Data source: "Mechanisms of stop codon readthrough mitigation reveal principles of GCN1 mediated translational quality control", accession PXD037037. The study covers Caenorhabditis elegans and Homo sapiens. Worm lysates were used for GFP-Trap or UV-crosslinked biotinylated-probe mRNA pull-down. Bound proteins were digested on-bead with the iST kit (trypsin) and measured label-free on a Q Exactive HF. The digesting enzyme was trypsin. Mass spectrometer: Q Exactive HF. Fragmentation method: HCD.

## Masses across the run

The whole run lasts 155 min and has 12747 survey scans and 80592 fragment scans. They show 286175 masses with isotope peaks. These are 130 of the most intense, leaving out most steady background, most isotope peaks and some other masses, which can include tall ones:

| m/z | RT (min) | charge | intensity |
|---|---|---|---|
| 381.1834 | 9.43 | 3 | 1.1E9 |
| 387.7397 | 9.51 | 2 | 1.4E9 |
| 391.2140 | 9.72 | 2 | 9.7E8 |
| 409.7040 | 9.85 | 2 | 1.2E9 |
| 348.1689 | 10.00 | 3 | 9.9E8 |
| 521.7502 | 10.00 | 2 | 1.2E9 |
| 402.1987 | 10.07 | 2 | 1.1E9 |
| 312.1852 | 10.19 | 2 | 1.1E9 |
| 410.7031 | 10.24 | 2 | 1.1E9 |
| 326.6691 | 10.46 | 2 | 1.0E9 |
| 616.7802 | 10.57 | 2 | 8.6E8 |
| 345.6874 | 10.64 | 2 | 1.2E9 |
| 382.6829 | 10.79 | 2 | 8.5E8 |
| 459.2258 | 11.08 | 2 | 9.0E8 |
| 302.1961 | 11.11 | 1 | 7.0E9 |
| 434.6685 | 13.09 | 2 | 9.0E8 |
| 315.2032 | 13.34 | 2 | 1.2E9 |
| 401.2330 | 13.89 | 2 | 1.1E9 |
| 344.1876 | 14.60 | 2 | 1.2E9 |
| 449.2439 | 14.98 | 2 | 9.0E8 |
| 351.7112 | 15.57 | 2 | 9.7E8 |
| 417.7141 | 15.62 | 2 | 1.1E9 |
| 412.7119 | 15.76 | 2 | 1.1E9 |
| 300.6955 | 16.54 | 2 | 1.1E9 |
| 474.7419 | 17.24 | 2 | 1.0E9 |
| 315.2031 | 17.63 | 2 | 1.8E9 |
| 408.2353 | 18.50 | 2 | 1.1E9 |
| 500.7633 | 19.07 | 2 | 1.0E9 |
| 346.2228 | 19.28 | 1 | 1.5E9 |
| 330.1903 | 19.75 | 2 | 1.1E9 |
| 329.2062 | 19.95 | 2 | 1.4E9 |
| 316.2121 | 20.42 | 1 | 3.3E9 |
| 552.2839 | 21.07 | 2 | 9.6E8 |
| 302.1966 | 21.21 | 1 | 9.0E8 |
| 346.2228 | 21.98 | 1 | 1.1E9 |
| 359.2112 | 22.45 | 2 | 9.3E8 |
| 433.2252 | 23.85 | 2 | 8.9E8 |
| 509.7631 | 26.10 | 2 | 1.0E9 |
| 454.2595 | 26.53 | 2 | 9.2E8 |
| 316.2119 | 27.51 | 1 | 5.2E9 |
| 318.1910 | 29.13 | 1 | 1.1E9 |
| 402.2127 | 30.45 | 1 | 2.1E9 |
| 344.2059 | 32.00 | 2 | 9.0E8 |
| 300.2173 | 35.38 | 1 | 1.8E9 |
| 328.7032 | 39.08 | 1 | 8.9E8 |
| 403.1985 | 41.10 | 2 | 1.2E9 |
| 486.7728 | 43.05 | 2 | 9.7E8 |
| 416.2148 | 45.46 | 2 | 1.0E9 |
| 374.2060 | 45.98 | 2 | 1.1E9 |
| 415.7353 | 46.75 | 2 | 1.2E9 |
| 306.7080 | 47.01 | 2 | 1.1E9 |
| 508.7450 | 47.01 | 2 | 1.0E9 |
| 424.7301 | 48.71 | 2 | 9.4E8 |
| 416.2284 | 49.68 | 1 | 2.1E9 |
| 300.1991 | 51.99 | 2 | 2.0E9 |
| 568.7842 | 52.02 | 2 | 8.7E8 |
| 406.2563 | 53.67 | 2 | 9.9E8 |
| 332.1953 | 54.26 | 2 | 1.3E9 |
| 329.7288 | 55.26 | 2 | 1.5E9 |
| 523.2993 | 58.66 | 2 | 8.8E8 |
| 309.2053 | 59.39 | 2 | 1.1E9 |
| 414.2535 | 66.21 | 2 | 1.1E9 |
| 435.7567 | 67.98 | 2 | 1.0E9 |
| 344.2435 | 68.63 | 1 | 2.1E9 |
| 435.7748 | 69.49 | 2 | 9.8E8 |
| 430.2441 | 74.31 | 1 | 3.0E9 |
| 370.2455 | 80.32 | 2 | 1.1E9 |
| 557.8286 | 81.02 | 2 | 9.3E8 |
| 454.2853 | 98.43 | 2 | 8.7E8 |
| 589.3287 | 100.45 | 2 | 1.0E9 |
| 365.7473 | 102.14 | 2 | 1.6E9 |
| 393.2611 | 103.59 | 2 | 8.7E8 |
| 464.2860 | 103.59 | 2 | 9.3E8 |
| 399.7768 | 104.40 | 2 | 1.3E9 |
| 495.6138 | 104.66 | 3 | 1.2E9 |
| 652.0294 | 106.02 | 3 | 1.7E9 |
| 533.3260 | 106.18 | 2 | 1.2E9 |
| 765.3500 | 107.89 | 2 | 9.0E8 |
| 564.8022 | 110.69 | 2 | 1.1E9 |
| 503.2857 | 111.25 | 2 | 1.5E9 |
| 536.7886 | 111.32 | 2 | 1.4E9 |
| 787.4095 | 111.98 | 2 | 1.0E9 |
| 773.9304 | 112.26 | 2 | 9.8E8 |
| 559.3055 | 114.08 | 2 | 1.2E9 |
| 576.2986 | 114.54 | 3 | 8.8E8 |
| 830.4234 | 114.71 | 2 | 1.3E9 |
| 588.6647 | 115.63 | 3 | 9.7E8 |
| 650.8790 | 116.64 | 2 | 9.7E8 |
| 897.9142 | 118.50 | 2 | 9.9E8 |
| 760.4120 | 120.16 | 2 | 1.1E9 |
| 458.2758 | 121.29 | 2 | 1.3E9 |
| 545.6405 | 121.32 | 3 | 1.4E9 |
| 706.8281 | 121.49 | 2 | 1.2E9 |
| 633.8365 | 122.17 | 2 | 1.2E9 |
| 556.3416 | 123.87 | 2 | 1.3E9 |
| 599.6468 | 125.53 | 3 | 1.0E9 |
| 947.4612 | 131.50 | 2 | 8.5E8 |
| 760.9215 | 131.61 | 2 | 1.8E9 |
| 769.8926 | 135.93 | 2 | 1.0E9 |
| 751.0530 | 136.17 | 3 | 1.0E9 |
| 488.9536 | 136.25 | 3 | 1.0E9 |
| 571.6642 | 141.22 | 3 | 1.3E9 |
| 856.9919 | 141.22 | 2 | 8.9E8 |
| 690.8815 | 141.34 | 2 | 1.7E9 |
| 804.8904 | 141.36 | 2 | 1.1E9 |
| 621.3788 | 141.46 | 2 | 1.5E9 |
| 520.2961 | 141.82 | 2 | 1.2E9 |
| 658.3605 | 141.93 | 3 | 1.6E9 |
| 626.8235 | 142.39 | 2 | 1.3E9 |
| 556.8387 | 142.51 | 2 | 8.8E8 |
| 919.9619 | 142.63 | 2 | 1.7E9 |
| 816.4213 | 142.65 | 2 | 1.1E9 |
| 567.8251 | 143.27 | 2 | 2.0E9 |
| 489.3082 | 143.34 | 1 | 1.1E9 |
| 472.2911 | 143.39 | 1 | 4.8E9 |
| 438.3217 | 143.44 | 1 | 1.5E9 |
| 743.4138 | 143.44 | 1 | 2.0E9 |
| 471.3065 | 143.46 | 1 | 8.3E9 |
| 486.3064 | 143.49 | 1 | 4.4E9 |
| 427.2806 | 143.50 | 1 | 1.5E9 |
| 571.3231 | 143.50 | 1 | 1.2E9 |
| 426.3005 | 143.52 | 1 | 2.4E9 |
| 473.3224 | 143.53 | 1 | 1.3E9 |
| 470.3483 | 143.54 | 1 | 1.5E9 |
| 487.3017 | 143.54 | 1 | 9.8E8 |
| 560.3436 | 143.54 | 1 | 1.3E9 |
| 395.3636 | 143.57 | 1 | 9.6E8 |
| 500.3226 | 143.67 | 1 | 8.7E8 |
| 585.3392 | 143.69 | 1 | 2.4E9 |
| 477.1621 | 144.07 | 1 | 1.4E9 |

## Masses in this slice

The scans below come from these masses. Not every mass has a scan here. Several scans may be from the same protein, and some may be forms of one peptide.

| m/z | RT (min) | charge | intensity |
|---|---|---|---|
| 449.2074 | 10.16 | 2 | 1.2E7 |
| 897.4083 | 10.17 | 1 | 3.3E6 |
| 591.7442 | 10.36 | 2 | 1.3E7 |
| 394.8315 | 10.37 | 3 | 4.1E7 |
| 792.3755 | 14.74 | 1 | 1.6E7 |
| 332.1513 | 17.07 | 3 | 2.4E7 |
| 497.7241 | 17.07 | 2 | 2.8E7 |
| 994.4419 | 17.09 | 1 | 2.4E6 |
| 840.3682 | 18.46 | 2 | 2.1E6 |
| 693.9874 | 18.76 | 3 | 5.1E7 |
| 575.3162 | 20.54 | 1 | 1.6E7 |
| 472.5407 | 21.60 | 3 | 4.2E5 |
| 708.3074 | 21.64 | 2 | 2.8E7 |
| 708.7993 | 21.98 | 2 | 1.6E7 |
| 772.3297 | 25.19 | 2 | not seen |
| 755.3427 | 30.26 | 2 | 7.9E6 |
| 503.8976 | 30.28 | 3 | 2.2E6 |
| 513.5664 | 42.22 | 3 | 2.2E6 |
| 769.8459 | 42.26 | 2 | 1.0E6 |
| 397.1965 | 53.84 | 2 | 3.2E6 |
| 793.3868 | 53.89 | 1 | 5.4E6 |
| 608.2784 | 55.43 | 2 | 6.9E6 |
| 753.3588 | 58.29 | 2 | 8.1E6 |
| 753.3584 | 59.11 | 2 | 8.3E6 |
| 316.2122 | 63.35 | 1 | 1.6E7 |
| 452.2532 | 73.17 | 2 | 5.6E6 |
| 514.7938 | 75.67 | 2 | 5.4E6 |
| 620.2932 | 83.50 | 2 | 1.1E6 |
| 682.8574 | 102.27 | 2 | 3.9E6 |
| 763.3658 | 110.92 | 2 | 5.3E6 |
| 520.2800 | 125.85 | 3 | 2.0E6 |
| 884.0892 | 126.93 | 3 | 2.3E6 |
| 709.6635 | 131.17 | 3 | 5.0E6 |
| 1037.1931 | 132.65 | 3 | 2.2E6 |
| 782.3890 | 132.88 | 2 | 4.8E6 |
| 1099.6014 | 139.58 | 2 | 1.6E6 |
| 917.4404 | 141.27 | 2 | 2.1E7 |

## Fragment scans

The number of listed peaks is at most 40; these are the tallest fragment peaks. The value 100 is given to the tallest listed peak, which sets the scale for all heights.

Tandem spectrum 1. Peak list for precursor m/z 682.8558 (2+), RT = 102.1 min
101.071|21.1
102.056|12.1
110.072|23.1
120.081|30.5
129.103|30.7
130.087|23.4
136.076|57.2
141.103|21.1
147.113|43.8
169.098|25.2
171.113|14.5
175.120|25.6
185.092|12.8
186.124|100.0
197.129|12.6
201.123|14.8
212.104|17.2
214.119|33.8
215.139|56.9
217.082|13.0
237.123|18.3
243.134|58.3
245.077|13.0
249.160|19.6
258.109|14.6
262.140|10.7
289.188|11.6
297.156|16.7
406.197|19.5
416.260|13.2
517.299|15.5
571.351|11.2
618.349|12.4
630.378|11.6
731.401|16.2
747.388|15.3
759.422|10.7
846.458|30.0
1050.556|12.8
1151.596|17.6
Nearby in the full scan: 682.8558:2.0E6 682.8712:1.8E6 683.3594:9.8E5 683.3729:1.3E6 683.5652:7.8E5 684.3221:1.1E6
Fragment assignments:
immonium Q: 101.071
immonium E: 102.056
y1-H2O+: 129.103
y1-NH3+: 130.087
immonium Y: 136.076
y1+: 147.113
a2+: 186.124
y2-NH3+: 201.123
b2+: 214.119
y3+: 289.188
b3-H2O+: 297.156
y5+: 517.299
y6+: 630.378
y7+: 759.422
y9+: 1050.556
y10+: 1151.596
First choice: NVTYQEIVEAAK - high, 99%
Likely interfering peptide: LEYIVETEQLK, charge 2, m/z 682.87; its peaks: b2+ 243.134, b3+ 406.197, b5+ 618.349, y6+ 747.388, y7+ 846.458

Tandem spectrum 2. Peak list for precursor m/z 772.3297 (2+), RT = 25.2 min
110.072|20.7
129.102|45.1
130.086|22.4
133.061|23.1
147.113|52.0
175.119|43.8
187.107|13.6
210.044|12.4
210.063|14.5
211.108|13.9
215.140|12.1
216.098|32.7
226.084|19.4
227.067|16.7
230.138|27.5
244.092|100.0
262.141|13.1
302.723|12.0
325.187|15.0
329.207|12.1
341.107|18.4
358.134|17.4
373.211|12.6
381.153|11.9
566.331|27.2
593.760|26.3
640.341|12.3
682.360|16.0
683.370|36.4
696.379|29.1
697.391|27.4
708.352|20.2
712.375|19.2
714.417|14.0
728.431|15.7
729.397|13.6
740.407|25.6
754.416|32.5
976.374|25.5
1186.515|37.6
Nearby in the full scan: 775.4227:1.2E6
Fragment assignments:
immonium H: 110.072
y1-H2O+: 129.102
y1-NH3+: 130.086
y1+: 147.113
a2+: 216.098
b2-H2O+: 226.084
b2-NH3+: 227.067
b2+: 244.092
y2+: 262.141
int(NPI): 325.187
b3-NH3+: 341.107
b3+: 358.134
y10++: 593.760
y8+: 976.374
y10+: 1186.515
First choice: DQNPINC[Carbamidomethyl]HTSDDK - fairly high, 90%

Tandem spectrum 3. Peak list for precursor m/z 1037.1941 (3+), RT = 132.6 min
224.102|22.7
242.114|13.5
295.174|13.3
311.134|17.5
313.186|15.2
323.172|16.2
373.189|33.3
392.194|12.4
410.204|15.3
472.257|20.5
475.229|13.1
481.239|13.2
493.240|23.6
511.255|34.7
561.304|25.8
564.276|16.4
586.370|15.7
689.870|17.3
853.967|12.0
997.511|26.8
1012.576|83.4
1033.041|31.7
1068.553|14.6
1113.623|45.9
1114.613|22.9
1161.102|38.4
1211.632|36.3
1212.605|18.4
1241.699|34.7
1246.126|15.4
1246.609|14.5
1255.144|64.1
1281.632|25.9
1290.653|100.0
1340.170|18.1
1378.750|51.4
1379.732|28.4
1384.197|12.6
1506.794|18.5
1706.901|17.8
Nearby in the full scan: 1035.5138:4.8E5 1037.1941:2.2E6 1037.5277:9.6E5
Fragment assignments:
int(SGP-H2O): 224.102
int(SGP): 242.114
b6-H2O+: 511.255
y5+: 586.370
y12++: 689.870
y15++: 853.967
y18++: 997.511
y9+: 1012.576
y19++: 1033.041
y20++: 1068.553
y10+: 1113.623
y22++: 1161.102
y23++: 1211.632
y11+: 1241.699
y24-H2O++: 1246.126
y24-NH3++: 1246.609
y24++: 1255.144
y25-H2O++: 1281.632
y25++: 1290.653
y26++: 1340.170
y12+: 1378.750
y13+: 1506.794
y15+: 1706.901
First choice: TSGPSVASTGQAASAESLQHQTPSLENLLAR picked at isotope +1 - high, 99%

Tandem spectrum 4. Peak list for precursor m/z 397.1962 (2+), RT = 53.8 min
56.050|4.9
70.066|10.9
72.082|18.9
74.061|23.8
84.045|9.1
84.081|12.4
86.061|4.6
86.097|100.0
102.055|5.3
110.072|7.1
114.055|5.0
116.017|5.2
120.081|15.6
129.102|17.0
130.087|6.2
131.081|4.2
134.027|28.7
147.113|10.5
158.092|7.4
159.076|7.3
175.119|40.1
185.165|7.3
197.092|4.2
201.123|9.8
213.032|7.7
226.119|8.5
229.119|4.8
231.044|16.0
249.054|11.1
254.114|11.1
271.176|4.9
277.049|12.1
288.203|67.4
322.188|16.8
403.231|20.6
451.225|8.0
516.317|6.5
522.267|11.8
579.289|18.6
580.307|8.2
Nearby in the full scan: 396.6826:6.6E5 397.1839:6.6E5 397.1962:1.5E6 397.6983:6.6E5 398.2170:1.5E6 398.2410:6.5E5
Fragment assignments:
immonium T: 74.061
immonium E-H2O: 84.045
a1+: 86.061
immonium E: 102.055
b1+: 114.055
immonium F: 120.081
y1-NH3+: 158.092
y1+: 175.119
b2-H2O+: 197.092
b3-H2O+: 254.114
y2+: 322.188
y3+: 451.225
y4+: 522.267
y5+: 579.289
First choice: [Acetyl]-ATGAEFR - high, 99%

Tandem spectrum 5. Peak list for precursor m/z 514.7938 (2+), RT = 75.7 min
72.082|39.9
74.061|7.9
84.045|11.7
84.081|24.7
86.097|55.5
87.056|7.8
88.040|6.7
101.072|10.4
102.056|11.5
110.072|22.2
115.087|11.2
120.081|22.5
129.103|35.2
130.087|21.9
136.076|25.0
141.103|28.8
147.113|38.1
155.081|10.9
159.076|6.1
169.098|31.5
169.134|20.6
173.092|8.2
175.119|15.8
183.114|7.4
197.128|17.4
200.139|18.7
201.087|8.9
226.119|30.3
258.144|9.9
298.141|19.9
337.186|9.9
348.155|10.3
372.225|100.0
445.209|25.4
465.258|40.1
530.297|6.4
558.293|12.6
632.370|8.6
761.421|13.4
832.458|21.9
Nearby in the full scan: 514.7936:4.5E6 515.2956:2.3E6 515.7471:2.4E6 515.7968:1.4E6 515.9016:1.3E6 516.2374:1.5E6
Fragment assignments:
immonium V: 72.082
immonium E-H2O: 84.045
immonium K-NH3: 84.081
immonium L/I: 86.097
immonium Q: 101.072
immonium E: 102.056
immonium F: 120.081
y1-H2O+: 129.103
y1-NH3+: 130.087
int(PA-CO): 141.103
y1+: 147.113
int(PA): 169.098
a2+: 169.134
int(AE-CO): 173.092
b2+: 197.128
int(AE): 201.087
int(PQ): 226.119
y2-NH3+: 258.144
int(PAE): 298.141
int(AEF): 348.155
y3+: 372.225
int(PAEF): 445.209
y8++: 465.258
int(PAEFI): 558.293
y6+: 761.421
y7+: 832.458
First choice: VPAEFIPQK - high, 99%

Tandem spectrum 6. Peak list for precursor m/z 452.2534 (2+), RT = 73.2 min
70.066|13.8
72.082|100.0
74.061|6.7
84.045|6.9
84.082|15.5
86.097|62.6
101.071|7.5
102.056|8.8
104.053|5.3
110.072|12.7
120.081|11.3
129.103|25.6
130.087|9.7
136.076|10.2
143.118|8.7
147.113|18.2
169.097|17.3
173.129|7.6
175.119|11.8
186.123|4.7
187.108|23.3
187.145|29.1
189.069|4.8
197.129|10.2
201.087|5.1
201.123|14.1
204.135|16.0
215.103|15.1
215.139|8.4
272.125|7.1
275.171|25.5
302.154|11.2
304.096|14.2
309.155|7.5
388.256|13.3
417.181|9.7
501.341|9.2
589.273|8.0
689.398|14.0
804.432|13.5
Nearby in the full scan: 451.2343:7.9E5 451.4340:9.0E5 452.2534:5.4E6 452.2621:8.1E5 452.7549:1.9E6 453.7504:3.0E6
Fragment assignments:
immonium V: 72.082
immonium K-NH3: 84.082
immonium L/I: 86.097
immonium M: 104.053
y1-H2O+: 129.103
y1-NH3+: 130.087
y1+: 147.113
y2-H2O+: 186.123
a2+: 187.108
int(GM): 189.069
y2+: 204.135
b2+: 215.103
b3+: 272.125
y3+: 275.171
int(GML): 302.154
int(N[Deamidated]GM): 304.096
y4+: 388.256
int(N[Deamidated]GML): 417.181
y5+: 501.341
y7+: 689.398
y8+: 804.432
First choice: VN[Deamidated]GMLLAGK - high, 99%

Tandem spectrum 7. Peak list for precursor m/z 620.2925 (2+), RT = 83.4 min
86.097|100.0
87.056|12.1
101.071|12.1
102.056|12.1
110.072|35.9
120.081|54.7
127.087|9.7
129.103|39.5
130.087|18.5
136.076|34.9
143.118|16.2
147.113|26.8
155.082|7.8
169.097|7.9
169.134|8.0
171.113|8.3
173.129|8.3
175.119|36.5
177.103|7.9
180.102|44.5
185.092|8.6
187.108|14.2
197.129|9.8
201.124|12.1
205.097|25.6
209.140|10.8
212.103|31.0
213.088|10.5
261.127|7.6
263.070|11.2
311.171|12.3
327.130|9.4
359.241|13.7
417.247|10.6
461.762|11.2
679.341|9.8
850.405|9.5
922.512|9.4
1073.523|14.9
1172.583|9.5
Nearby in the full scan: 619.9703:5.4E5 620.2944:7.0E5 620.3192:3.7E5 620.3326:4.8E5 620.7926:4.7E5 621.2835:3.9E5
Fragment assignments:
immonium L/I: 86.097
immonium N: 87.056
immonium E: 102.056
immonium F: 120.081
y1+: 175.119
a2+: 177.103
b2+: 205.097
y3+: 417.247
y5+: 679.341
y7+: 850.405
First choice: FGANGNFDIER - high, 99%

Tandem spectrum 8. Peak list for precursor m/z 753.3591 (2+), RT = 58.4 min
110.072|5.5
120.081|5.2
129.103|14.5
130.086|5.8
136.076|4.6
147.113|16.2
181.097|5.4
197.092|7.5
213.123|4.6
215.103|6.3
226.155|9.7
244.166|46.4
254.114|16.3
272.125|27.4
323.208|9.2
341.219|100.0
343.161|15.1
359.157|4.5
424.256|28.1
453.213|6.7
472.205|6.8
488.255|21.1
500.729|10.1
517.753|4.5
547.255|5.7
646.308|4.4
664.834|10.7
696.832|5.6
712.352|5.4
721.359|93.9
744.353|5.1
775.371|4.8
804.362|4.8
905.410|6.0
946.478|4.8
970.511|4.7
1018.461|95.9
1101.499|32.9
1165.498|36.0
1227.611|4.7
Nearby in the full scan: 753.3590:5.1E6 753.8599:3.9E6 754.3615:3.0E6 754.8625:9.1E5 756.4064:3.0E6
Fragment assignments:
immonium F: 120.081
y1-H2O+: 129.103
y1-NH3+: 130.086
y1+: 147.113
b2-H2O+: 197.092
b2+: 215.103
y2-H2O+: 226.155
y2+: 244.166
b3-H2O+: 254.114
b3+: 272.125
y3-H2O+: 323.208
y3+: 341.219
b4+: 343.161
int(TGAE): 359.157
y4-CH4SO+: 424.256
b5+: 472.205
y4+: 488.255
b9-H2O++: 500.729
y8++: 517.753
y11++: 646.308
y12-CH4SO++: 664.834
y12++: 696.832
precursor-CH4SO++: 721.359
precursor-H2O++: 744.353
b7+: 775.371
y8-CH4SO+: 970.511
b9+: 1018.461
b10-CH4SO+: 1101.499
b10+: 1165.498
y11-CH4SO+: 1227.611
First choice: [Acetyl]-ATGAEFRQDM[Oxidation]PPK - high, 99%

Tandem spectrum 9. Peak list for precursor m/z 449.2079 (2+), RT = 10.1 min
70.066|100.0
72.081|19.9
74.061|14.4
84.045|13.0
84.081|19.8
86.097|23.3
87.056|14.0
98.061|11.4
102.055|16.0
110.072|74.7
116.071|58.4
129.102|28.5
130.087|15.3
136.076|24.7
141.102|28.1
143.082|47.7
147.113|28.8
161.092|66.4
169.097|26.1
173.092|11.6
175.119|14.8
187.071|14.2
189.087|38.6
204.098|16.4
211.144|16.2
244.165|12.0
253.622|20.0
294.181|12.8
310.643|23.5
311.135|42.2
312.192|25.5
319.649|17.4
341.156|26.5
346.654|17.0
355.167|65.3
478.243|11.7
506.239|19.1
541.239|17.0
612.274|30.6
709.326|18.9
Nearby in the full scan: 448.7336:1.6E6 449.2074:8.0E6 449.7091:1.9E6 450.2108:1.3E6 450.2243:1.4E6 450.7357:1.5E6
Fragment assignments:
immonium P: 70.066
immonium T: 74.061
immonium E-H2O: 84.045
immonium N: 87.056
immonium E: 102.055
immonium H: 110.072
int(PA-CO): 141.102
a2+: 161.092
int(PA): 169.097
y2-NH3+: 187.071
b2+: 189.087
y2+: 204.098
y3+: 341.156
y7-NH3++: 346.654
y7++: 355.167
int(PAEAH): 506.239
y5+: 541.239
y6+: 612.274
y7+: 709.326
First choice: STPAEAHNA - high, 99%

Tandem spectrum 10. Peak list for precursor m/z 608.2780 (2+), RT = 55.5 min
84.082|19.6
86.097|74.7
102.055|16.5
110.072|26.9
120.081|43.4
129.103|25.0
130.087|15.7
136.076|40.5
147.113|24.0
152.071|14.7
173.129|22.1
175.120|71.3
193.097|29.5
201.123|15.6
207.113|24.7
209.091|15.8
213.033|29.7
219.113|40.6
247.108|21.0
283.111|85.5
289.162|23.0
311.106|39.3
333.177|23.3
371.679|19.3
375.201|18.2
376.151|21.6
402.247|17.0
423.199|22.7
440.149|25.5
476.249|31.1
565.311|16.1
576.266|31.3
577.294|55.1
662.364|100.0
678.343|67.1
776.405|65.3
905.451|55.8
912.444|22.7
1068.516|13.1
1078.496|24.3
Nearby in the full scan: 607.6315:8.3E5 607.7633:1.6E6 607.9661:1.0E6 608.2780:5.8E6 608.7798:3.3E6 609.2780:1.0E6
Fragment assignments:
immonium L/I: 86.097
immonium E: 102.055
immonium Y: 136.076
y1+: 175.120
b2-CH4SO+: 247.108
a2+: 283.111
y2+: 289.162
b2+: 311.106
b3-CH4SO+: 376.151
y3+: 402.247
b3+: 440.149
y4+: 565.311
y5+: 662.364
y6+: 776.405
y7+: 905.451
y8+: 1068.516
First choice: M[Oxidation]YENPYINR - high, 99%

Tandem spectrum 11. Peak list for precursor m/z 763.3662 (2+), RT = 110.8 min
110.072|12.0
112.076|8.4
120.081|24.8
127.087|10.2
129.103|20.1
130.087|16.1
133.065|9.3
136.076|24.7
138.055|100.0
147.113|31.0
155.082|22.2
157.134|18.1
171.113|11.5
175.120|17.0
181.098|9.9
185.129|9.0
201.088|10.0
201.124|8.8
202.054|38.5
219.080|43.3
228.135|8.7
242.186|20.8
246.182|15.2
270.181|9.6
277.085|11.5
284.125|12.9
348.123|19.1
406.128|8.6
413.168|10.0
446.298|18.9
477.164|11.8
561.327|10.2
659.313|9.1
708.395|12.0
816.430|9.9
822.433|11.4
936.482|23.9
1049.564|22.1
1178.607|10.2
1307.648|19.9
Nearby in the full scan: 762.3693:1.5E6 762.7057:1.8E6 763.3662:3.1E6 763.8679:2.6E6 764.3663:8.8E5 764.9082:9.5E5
Fragment assignments:
immonium F: 120.081
y1-H2O+: 129.103
y1-NH3+: 130.087
y1+: 147.113
b2-CH4SO+: 155.082
int(SL): 201.124
b2+: 219.080
int(LN): 228.135
y2+: 246.182
int(M[Oxidation]E): 277.085
b3-CH4SO+: 284.125
b3+: 348.123
int(M[Oxidation]EE): 406.128
b4-CH4SO+: 413.168
y4+: 446.298
b4+: 477.164
y5+: 561.327
y6+: 708.395
y7+: 822.433
y8+: 936.482
y9+: 1049.564
y10+: 1178.607
y11+: 1307.648
First choice: AM[Oxidation]EELNNFDSLVK - high, 99%

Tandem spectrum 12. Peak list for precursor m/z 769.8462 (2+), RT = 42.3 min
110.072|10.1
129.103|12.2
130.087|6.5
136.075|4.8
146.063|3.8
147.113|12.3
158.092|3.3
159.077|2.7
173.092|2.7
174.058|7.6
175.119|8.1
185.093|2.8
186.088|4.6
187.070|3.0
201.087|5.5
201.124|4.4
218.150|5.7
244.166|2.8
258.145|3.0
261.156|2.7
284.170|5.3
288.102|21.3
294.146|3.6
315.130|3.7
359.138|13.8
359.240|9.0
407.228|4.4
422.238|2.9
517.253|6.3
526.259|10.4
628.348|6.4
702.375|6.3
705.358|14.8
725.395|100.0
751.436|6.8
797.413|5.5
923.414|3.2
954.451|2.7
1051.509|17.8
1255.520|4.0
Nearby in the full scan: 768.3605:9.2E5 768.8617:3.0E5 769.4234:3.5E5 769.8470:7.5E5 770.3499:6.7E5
Fragment assignments:
immonium H: 110.072
y1-H2O+: 129.103
y1-NH3+: 130.087
a1+: 146.063
y1+: 147.113
b1+: 174.058
y2+: 284.170
b2+: 288.102
int(NAE): 315.130
b3+: 359.138
y8-H2O++: 517.253
y8++: 526.259
y5+: 702.375
y7+: 954.451
y8+: 1051.509
b10+: 1255.520
First choice: [Acetyl]-MNAEPHDFRDHK - high, 99%

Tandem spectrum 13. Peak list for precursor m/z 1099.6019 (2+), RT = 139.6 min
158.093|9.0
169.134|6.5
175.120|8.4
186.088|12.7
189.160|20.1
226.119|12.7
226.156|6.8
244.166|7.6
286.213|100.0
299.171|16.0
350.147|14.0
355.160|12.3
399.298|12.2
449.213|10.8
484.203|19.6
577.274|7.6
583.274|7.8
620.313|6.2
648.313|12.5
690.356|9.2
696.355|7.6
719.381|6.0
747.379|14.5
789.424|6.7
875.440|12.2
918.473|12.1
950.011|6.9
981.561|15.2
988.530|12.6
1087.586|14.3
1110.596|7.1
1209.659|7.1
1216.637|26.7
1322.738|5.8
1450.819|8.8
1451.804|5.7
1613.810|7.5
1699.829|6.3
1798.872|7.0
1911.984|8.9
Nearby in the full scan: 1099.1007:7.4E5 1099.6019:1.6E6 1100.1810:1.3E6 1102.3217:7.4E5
Fragment assignments: nothing assigned
First choice: no confident match

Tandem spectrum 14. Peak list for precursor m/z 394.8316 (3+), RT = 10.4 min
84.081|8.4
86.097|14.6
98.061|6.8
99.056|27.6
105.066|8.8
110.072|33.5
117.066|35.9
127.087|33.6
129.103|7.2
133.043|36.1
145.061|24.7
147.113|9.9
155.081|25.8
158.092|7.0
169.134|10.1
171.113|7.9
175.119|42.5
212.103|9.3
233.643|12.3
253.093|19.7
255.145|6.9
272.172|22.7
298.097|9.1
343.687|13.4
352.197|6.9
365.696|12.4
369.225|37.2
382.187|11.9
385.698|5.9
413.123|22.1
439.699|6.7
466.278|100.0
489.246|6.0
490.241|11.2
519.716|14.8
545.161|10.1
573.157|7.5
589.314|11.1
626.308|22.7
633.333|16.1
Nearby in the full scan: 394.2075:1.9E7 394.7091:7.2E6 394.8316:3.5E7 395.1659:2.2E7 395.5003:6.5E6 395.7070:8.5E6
Fragment assignments:
immonium H: 110.072
a2+: 117.066
immonium C(cam): 133.043
b2+: 145.061
y1-NH3+: 158.092
y1+: 175.119
y4++: 233.643
int(DH): 253.093
y2-NH3+: 255.145
y2+: 272.172
int(HC[Carbamidomethyl]): 298.097
y3-NH3+: 352.197
y3+: 369.225
y6++: 382.187
int(C[Carbamidomethyl]DH): 413.123
y7++: 439.699
y4+: 466.278
y8++: 519.716
int(C[Carbamidomethyl]DHC[Carbamidomethyl]): 573.157
y5+: 626.308
First choice: GSC[Carbamidomethyl]DHC[Carbamidomethyl]PPPR - high, 99%

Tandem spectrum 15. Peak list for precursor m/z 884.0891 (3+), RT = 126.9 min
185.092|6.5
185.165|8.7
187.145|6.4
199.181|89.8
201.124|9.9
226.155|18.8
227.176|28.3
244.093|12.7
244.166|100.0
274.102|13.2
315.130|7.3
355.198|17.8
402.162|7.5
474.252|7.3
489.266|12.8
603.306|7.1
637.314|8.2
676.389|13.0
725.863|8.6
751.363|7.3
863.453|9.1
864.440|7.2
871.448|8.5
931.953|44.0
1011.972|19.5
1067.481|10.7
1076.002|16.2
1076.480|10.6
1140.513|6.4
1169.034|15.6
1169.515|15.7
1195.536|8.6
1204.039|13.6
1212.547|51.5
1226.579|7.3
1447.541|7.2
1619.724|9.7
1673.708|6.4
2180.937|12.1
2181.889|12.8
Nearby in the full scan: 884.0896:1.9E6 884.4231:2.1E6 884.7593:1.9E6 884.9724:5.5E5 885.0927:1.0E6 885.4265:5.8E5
Fragment assignments:
a2+: 199.181
int(LS): 201.124
y2-H2O+: 226.155
b2+: 227.176
y2+: 244.166
int(SGE): 274.102
int(GEQ): 315.130
y3-H2O+: 355.198
int(SGEQ): 402.162
y4+: 474.252
y8++: 489.266
y5+: 637.314
y12++: 725.863
y6+: 751.363
y7+: 864.440
y15++: 931.953
y16++: 1011.972
y17-NH3++: 1067.481
y17++: 1076.002
y18++: 1140.513
y19++: 1169.034
b20-NH3++: 1195.536
b20++: 1204.039
y20++: 1212.547
b14+: 1673.708
First choice: LLSGEQC[Carbamidomethyl]PEWSRDDILNYTEPK - high, 99%

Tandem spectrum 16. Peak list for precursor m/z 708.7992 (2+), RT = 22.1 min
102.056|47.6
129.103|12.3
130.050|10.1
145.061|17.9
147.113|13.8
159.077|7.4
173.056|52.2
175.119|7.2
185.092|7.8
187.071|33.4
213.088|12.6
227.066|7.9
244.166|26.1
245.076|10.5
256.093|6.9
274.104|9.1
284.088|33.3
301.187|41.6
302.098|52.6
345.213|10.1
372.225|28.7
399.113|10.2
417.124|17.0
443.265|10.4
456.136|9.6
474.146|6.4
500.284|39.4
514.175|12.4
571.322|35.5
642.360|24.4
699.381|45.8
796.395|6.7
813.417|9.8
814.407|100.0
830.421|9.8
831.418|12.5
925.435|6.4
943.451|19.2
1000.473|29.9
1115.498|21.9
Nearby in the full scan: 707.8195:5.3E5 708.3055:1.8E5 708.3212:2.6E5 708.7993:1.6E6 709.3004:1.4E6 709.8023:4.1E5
Fragment assignments:
immonium E: 102.056
y1-H2O+: 129.103
a2+: 145.061
y1+: 147.113
int(GE-CO): 159.077
b2+: 173.056
int(GE): 187.071
int(ED-H2O): 227.066
y2+: 244.166
int(ED): 245.076
a3+: 274.104
b3-H2O+: 284.088
y3+: 301.187
b3+: 302.098
y4+: 372.225
b4-H2O+: 399.113
b4+: 417.124
y5+: 443.265
b5-H2O+: 456.136
b5+: 474.146
y6+: 500.284
y7+: 571.322
y8+: 642.360
y9+: 699.381
y10+: 814.407
y11-H2O+: 925.435
y11+: 943.451
y12+: 1000.473
y13+: 1115.498
First choice: DGEDGEN[Deamidated]GAAGAAGPK - high, 99%

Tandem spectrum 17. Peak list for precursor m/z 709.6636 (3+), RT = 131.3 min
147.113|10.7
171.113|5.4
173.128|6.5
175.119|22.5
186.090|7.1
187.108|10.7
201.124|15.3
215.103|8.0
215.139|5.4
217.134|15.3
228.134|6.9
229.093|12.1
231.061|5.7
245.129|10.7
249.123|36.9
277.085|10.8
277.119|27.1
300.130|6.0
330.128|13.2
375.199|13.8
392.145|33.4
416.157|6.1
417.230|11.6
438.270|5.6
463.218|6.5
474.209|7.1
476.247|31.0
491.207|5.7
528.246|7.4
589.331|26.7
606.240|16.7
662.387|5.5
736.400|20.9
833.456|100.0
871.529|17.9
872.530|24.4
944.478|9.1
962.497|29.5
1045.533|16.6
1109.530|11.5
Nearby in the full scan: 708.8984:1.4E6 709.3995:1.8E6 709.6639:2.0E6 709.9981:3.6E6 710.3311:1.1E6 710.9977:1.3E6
Fragment assignments:
y1+: 175.119
int(DV-CO): 187.108
int(DV): 215.103
int(LT): 215.139
int(PF-CO): 217.134
int(IN): 228.134
int(NN): 229.093
int(PF): 245.129
a2+: 249.123
int(M[Oxidation]E): 277.085
b2+: 277.119
int(NNA): 300.130
int(DVD): 330.128
y3+: 375.199
b3+: 392.145
y7++: 417.230
y4+: 476.247
y5+: 589.331
b5+: 606.240
y6+: 736.400
y7+: 833.456
y8-H2O+: 944.478
y8+: 962.497
y9-CH4SO+: 1045.533
y9+: 1109.530
First choice: FEDVDINNAM[Oxidation]EPFLTAER - high, 99%

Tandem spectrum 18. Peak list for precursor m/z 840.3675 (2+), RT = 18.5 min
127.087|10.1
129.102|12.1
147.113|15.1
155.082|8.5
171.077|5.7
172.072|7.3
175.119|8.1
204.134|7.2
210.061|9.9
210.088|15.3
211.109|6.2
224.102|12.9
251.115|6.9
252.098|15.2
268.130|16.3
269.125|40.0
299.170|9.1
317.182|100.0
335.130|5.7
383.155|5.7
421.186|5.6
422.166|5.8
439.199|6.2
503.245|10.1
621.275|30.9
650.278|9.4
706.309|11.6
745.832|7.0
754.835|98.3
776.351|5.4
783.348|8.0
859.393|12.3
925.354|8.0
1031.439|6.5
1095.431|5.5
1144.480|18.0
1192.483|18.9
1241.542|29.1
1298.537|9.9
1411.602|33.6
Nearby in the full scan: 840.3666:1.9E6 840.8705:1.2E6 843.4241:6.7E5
Fragment assignments:
int(GP-CO): 127.087
y1-H2O+: 129.102
y1+: 147.113
int(GP): 155.082
int(P[Oxidation]G): 171.077
b2+: 172.072
y2+: 204.134
int(PP[Oxidation]): 211.109
b3-H2O+: 251.115
b3-NH3+: 252.098
int(GPP[Oxidation]): 268.130
b3+: 269.125
y3-H2O+: 299.170
y3+: 317.182
int(PP[Oxidation]GD): 383.155
b5-H2O+: 421.186
b5-NH3+: 422.166
b5+: 439.199
y5+: 503.245
y13++: 621.275
b8+: 706.309
y16-H2O++: 745.832
y16++: 754.835
y17++: 783.348
y9+: 859.393
y11+: 1031.439
y12+: 1144.480
y13+: 1241.542
y15+: 1411.602
First choice: NGPP[Oxidation]GPP[Oxidation]GDNGGQGEP[Oxidation]GK - medium, 75%

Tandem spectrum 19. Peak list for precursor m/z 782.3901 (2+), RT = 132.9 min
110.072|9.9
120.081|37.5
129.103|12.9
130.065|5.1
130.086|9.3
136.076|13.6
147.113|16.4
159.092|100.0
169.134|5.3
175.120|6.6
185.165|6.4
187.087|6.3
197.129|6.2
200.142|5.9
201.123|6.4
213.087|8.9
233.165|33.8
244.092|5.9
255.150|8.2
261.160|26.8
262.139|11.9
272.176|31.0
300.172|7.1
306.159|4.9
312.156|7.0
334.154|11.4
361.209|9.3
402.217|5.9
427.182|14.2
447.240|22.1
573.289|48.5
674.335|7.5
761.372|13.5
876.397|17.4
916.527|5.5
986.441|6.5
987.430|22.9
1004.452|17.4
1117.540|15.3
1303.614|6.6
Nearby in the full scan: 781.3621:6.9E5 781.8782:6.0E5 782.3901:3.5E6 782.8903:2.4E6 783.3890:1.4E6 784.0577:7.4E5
Fragment assignments:
immonium F: 120.081
y1-H2O+: 129.103
y1-NH3+: 130.086
y1+: 147.113
immonium W: 159.092
int(PD): 213.087
a2+: 233.165
int(QD): 244.092
b2+: 261.160
y2+: 262.139
int(WI-CO): 272.176
int(WI): 300.172
int(FW-CO): 306.159
int(PDV): 312.156
int(FW): 334.154
y3+: 361.209
int(PDVD): 427.182
b3+: 447.240
y5+: 573.289
y6+: 674.335
y7+: 761.372
y8+: 876.397
y9-H2O+: 986.441
y9-NH3+: 987.430
y9+: 1004.452
y10+: 1117.540
y11+: 1303.614
First choice: LFWIQDSTPDVDK - high, 99%

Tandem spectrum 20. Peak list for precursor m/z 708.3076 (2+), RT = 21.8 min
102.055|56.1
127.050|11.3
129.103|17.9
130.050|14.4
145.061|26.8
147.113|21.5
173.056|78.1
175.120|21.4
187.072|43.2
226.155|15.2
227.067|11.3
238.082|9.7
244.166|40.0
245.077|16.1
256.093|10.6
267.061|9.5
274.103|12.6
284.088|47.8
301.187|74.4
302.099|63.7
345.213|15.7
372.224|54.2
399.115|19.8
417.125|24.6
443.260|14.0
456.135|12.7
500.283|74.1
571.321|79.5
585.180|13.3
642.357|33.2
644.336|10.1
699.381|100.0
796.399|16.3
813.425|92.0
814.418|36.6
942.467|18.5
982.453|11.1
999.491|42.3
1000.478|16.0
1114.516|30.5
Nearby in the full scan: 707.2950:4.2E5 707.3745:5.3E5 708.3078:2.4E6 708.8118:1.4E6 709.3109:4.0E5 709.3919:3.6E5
Against scan 16, this peptide measures about 0.98 Da lighter. Shared peaks include scan 16's y2+, y3+, y4+, y5+, y6+, y7+, y8+ and y9+. Shifted by that mass: scan 16's y10+ to 813.425, y11+ to 942.467, y12+ to 999.491, y13+ to 1114.516.
Fragment assignments:
immonium E: 102.055
y1-H2O+: 129.103
a2+: 145.061
y1+: 147.113
b2+: 173.056
int(GE): 187.072
y2-H2O+: 226.155
int(ED-H2O): 227.067
y2+: 244.166
int(ED): 245.077
a3+: 274.103
b3-H2O+: 284.088
y3+: 301.187
b3+: 302.099
y4+: 372.224
b4-H2O+: 399.115
b4+: 417.125
y5+: 443.260
b5-H2O+: 456.135
y6+: 500.283
y7+: 571.321
b6-H2O+: 585.180
y8+: 642.357
y9+: 699.381
y10-NH3+: 796.399
y10+: 813.425
y11+: 942.467
y12-NH3+: 982.453
y12+: 999.491
y13+: 1114.516
First choice: DGEDGENGAAGAAGPK - high, 99%

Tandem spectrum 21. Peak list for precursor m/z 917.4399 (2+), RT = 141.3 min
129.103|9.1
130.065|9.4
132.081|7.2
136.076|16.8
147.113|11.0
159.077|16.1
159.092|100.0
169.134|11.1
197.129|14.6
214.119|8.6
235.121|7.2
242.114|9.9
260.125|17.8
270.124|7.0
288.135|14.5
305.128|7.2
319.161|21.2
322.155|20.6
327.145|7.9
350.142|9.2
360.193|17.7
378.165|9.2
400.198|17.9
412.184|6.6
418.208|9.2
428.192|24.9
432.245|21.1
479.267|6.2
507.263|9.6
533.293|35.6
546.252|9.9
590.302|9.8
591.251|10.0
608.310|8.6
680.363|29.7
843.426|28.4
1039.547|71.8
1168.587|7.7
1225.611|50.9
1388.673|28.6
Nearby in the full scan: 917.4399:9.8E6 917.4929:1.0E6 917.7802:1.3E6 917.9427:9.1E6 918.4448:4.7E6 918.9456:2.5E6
Fragment assignments:
y1-H2O+: 129.103
immonium Y: 136.076
y1+: 147.113
b2+: 159.077
immonium W: 159.092
int(PV-CO): 169.134
int(PV): 197.129
b3-H2O+: 242.114
b3+: 260.125
int(TW-H2O): 270.124
int(TW): 288.135
y3+: 319.161
int(PVY): 360.193
int(YFT): 412.184
b4-H2O+: 428.192
y4+: 432.245
int(PVYF): 507.263
y5+: 533.293
b5-H2O+: 591.251
int(PVYFT): 608.310
y6+: 680.363
y7+: 843.426
y9+: 1039.547
y10+: 1168.587
y11+: 1225.611
y12+: 1388.673
First choice: TGTWYGEPVYFTLGDK - high, 99%

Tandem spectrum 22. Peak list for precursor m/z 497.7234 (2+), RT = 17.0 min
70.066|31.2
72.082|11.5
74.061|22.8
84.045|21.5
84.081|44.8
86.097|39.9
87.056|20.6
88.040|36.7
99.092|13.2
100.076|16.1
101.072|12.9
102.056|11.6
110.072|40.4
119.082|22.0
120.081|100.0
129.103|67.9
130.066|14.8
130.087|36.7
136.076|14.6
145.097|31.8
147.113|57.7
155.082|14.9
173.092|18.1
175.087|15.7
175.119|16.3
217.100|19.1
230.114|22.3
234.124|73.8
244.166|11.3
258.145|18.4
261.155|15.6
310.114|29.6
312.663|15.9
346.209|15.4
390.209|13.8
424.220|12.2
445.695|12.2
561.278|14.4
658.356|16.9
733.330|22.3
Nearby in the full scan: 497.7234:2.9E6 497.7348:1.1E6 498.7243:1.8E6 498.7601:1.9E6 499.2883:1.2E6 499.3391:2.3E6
Fragment assignments:
immonium K-NH3: 84.081
a1+: 87.056
immonium D: 88.040
immonium H: 110.072
immonium F: 120.081
y1-H2O+: 129.103
y1-NH3+: 130.087
immonium Y: 136.076
y1+: 147.113
a2+: 234.124
y2+: 261.155
int(GDH): 310.114
y3+: 424.220
y4+: 561.278
y6+: 733.330
First choice: NFGDHYNK - high, 99%

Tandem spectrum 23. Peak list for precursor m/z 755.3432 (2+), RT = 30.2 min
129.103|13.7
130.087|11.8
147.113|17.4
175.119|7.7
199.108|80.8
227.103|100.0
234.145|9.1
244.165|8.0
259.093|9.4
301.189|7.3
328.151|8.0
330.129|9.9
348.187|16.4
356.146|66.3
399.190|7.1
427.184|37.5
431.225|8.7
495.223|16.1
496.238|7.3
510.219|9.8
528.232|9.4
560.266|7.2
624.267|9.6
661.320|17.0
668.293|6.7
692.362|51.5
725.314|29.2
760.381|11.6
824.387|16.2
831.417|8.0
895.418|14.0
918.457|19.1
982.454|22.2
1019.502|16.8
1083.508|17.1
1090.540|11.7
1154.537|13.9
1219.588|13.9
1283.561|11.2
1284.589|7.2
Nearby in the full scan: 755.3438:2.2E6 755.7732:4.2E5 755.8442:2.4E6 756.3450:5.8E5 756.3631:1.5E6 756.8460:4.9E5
Fragment assignments:
y1-H2O+: 129.103
y1-NH3+: 130.087
y1+: 147.113
a2+: 199.108
b2+: 227.103
y2+: 234.145
int(EE): 259.093
a3+: 328.151
int(EEA): 330.129
y3+: 348.187
b3+: 356.146
a4+: 399.190
b4+: 427.184
y4-CH4SO+: 431.225
y4+: 495.223
b5-H2O+: 510.219
b5+: 528.232
y5-CH4SO+: 560.266
y5+: 624.267
y6-CH4SO+: 661.320
b7-H2O+: 668.293
y6+: 725.314
y7-CH4SO+: 760.381
y7+: 824.387
y8-CH4SO+: 831.417
y8+: 895.418
y9-CH4SO+: 918.457
y9+: 982.454
y10-CH4SO+: 1019.502
y10+: 1083.508
y11-CH4SO+: 1090.540
y11+: 1154.537
y12-CH4SO+: 1219.588
First choice: PEEATSAVTEM[Oxidation]NSK - high, 99%

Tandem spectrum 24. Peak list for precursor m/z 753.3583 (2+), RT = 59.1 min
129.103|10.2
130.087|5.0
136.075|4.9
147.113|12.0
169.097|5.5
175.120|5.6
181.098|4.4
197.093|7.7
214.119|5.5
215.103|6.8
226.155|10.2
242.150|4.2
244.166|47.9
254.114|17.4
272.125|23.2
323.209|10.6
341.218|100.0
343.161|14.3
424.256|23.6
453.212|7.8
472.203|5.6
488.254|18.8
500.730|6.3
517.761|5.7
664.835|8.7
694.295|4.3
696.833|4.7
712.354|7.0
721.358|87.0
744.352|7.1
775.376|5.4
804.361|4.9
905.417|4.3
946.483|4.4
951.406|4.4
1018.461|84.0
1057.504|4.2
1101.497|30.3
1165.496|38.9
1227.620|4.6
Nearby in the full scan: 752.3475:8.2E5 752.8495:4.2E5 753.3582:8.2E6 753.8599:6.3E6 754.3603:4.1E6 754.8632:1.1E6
The same precursor as scan 8. The peaks in common include scan 8's b9+, b10+, y1+, y2+, y3+, y4+, y8++ and y12++.
Fragment assignments:
y1-H2O+: 129.103
y1-NH3+: 130.087
y1+: 147.113
b2-H2O+: 197.093
b2+: 215.103
y2-H2O+: 226.155
y2+: 244.166
b3-H2O+: 254.114
b3+: 272.125
y3-H2O+: 323.209
y3+: 341.218
b4+: 343.161
y4-CH4SO+: 424.256
b5+: 472.203
y4+: 488.254
b9-H2O++: 500.730
y8++: 517.761
y12-CH4SO++: 664.835
y12++: 696.833
precursor-CH4SO++: 721.358
precursor-H2O++: 744.352
b7+: 775.376
b9+: 1018.461
b10-CH4SO+: 1101.497
b10+: 1165.496
y11-CH4SO+: 1227.620
First choice: [Acetyl]-ATGAEFRQDM[Oxidation]PPK - high, 99%

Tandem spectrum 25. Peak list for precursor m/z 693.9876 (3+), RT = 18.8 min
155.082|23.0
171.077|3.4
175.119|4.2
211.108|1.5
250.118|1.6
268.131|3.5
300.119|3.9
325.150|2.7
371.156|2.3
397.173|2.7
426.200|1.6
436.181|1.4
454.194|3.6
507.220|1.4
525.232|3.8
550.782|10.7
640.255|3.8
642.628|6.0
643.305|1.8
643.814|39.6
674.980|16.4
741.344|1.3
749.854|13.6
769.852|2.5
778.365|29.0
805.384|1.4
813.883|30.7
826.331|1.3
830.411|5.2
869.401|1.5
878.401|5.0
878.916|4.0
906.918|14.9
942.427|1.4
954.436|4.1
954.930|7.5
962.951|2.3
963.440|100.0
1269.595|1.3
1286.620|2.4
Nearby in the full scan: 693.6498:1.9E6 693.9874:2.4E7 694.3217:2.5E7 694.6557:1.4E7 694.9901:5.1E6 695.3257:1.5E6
Fragment assignments:
b2+: 155.082
int(P[Oxidation]G): 171.077
y1+: 175.119
int(PP[Oxidation]): 211.108
b3-H2O+: 250.118
b3+: 268.131
int(P[Oxidation]GE): 300.119
b4+: 325.150
int(P[Oxidation]GEA): 371.156
int(PP[Oxidation]GE): 397.173
a5+: 426.200
b5-H2O+: 436.181
b5+: 454.194
b6-H2O+: 507.220
b6+: 525.232
y11++: 550.782
y20+++: 642.628
y13++: 643.814
y21+++: 674.980
y15-NH3++: 741.344
y15++: 749.854
y16-NH3++: 769.852
y16++: 778.365
y17++: 813.883
y8+: 830.411
y18-H2O++: 869.401
y18++: 878.401
y19++: 906.918
y20-H2O++: 954.436
y20-NH3++: 954.930
y20++: 963.440
y13-NH3+: 1269.595
y13+: 1286.620
First choice: GPP[Oxidation]GEAGPDGEGGRP[Oxidation]GQAGQTR - low, 40%

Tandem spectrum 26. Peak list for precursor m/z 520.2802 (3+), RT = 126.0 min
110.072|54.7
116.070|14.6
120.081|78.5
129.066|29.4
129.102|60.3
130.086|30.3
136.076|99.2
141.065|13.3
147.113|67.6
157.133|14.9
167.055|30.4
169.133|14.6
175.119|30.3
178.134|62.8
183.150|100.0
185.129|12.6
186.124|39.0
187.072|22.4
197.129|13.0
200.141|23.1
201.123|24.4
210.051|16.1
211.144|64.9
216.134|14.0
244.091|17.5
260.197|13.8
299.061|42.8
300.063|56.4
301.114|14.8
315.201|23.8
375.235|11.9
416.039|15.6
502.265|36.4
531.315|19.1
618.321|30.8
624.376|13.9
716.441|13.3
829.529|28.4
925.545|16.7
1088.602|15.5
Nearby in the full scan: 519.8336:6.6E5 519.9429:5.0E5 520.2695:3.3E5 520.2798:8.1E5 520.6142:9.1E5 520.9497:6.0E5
Fragment assignments:
immonium H: 110.072
b2+: 129.066
y1-H2O+: 129.102
y1-NH3+: 130.086
immonium Y: 136.076
y1+: 147.113
y2+: 260.197
int(GEN): 301.114
y5+: 624.376
y8+: 925.545
y9+: 1088.602
First choice: AGENVYSTLNHLLK - fairly high, 90%

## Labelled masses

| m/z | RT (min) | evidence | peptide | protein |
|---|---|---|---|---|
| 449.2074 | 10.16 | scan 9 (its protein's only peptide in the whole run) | STPAEAHNA | nstp-4 (rests on one peptide) |
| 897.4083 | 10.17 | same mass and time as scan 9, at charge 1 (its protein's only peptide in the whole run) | STPAEAHNA | nstp-4 (rests on one peptide) |
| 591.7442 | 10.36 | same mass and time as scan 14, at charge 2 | GSC[Carbamidomethyl]DHC[Carbamidomethyl]PPPR | col-179 |
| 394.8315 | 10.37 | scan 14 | GSC[Carbamidomethyl]DHC[Carbamidomethyl]PPPR | col-179 |
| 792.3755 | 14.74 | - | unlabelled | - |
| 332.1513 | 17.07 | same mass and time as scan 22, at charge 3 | NFGDHYNK | Polyadenylate-binding protein (Q17350) |
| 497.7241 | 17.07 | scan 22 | NFGDHYNK | Polyadenylate-binding protein (Q17350) |
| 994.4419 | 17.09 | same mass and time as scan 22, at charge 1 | NFGDHYNK | Polyadenylate-binding protein (Q17350) |
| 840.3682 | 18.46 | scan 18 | NGPP[Oxidation]GPP[Oxidation]GDNGGQGEP[Oxidation]GK (uncertain) | col-179, if the peptide is right |
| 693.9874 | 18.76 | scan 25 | GPP[Oxidation]GEAGPDGEGGRP[Oxidation]GQAGQTR (only a guess) | col-179, if the peptide is right |
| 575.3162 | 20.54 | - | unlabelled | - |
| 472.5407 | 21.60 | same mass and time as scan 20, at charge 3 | DGEDGENGAAGAAGPK | col-179 |
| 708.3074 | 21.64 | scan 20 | DGEDGENGAAGAAGPK | col-179 |
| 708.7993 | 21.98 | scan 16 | DGEDGEN[Deamidated]GAAGAAGPK | col-179 |
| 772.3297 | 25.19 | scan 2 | DQNPINC[Carbamidomethyl]HTSDDK | hecd-1 |
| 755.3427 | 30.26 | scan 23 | PEEATSAVTEM[Oxidation]NSK | Polyadenylate-binding protein (Q17350) |
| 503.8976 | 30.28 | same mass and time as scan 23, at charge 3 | PEEATSAVTEM[Oxidation]NSK | Polyadenylate-binding protein (Q17350) |
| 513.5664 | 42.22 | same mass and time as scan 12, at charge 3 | [Acetyl]-MNAEPHDFRDHK | HIG1 domain-containing protein (O01257) |
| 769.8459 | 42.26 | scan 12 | [Acetyl]-MNAEPHDFRDHK | HIG1 domain-containing protein (O01257) |
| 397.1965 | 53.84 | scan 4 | [Acetyl]-ATGAEFR | ndua-13 |
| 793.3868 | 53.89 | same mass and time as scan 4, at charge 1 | [Acetyl]-ATGAEFR | ndua-13 |
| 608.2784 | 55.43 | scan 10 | M[Oxidation]YENPYINR | ndua-5 |
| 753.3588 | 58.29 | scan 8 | [Acetyl]-ATGAEFRQDM[Oxidation]PPK | ndua-13 |
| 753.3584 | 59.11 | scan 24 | [Acetyl]-ATGAEFRQDM[Oxidation]PPK | ndua-13 |
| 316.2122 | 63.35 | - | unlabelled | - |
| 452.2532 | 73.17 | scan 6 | VN[Deamidated]GMLLAGK | Polyadenylate-binding protein (Q17350) |
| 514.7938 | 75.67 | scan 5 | VPAEFIPQK | mogs-1 |
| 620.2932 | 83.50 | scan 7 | FGANGNFDIER | hecd-1 |
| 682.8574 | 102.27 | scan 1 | NVTYQEIVEAAK | pgp-2 |
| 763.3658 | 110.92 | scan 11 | AM[Oxidation]EELNNFDSLVK | mogs-1 |
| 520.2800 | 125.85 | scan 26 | AGENVYSTLNHLLK | C44B7.11 |
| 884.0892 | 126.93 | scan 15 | LLSGEQC[Carbamidomethyl]PEWSRDDILNYTEPK | hecd-1 |
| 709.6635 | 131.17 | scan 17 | FEDVDINNAM[Oxidation]EPFLTAER | ndua-13 |
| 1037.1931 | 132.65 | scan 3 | TSGPSVASTGQAASAESLQHQTPSLENLLAR picked at isotope +1 | hecd-1 |
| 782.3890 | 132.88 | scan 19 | LFWIQDSTPDVDK | rpn-13 |
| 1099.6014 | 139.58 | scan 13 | unlabelled | - |
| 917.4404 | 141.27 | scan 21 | TGTWYGEPVYFTLGDK | ndua-13 |

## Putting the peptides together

- Scans 2, 3, 7 and 15: 4 peptides of E3 ubiquitin-protein ligase hecd-1 (hecd-1, V6CLA2). These scans cover residues 1248-1260, 1496-1506, 1610-1640 and 2527-2548 of its 2648 residues.
- Scans 4, 8, 17, 21 and 24: 4 peptides of NADH dehydrogenase [ubiquinone] 1 alpha subcomplex subunit 13 (ndua-13, O44955). These scans cover residues 2-14, 63-80 and 107-122 of its 171 residues.
- Scans 5 and 11: 2 peptides of Mannosyl-oligosaccharide glucosidase (mogs-1, Q19426). These scans cover residues 447-455 and 581-593 of its 796 residues.
- Scans 6, 22 and 23: 3 peptides of Polyadenylate-binding protein (Q17350). These scans cover residues 180-188, 219-226 and 367-380 of its 646 residues.
- Scans 14, 16 and 20: 2 peptides of Nematode cuticle collagen N-terminal domain-containing protein (col-179, O17642). These scans cover residues 253-278 of its 283 residues. Scans 18 and 25 may belong here too.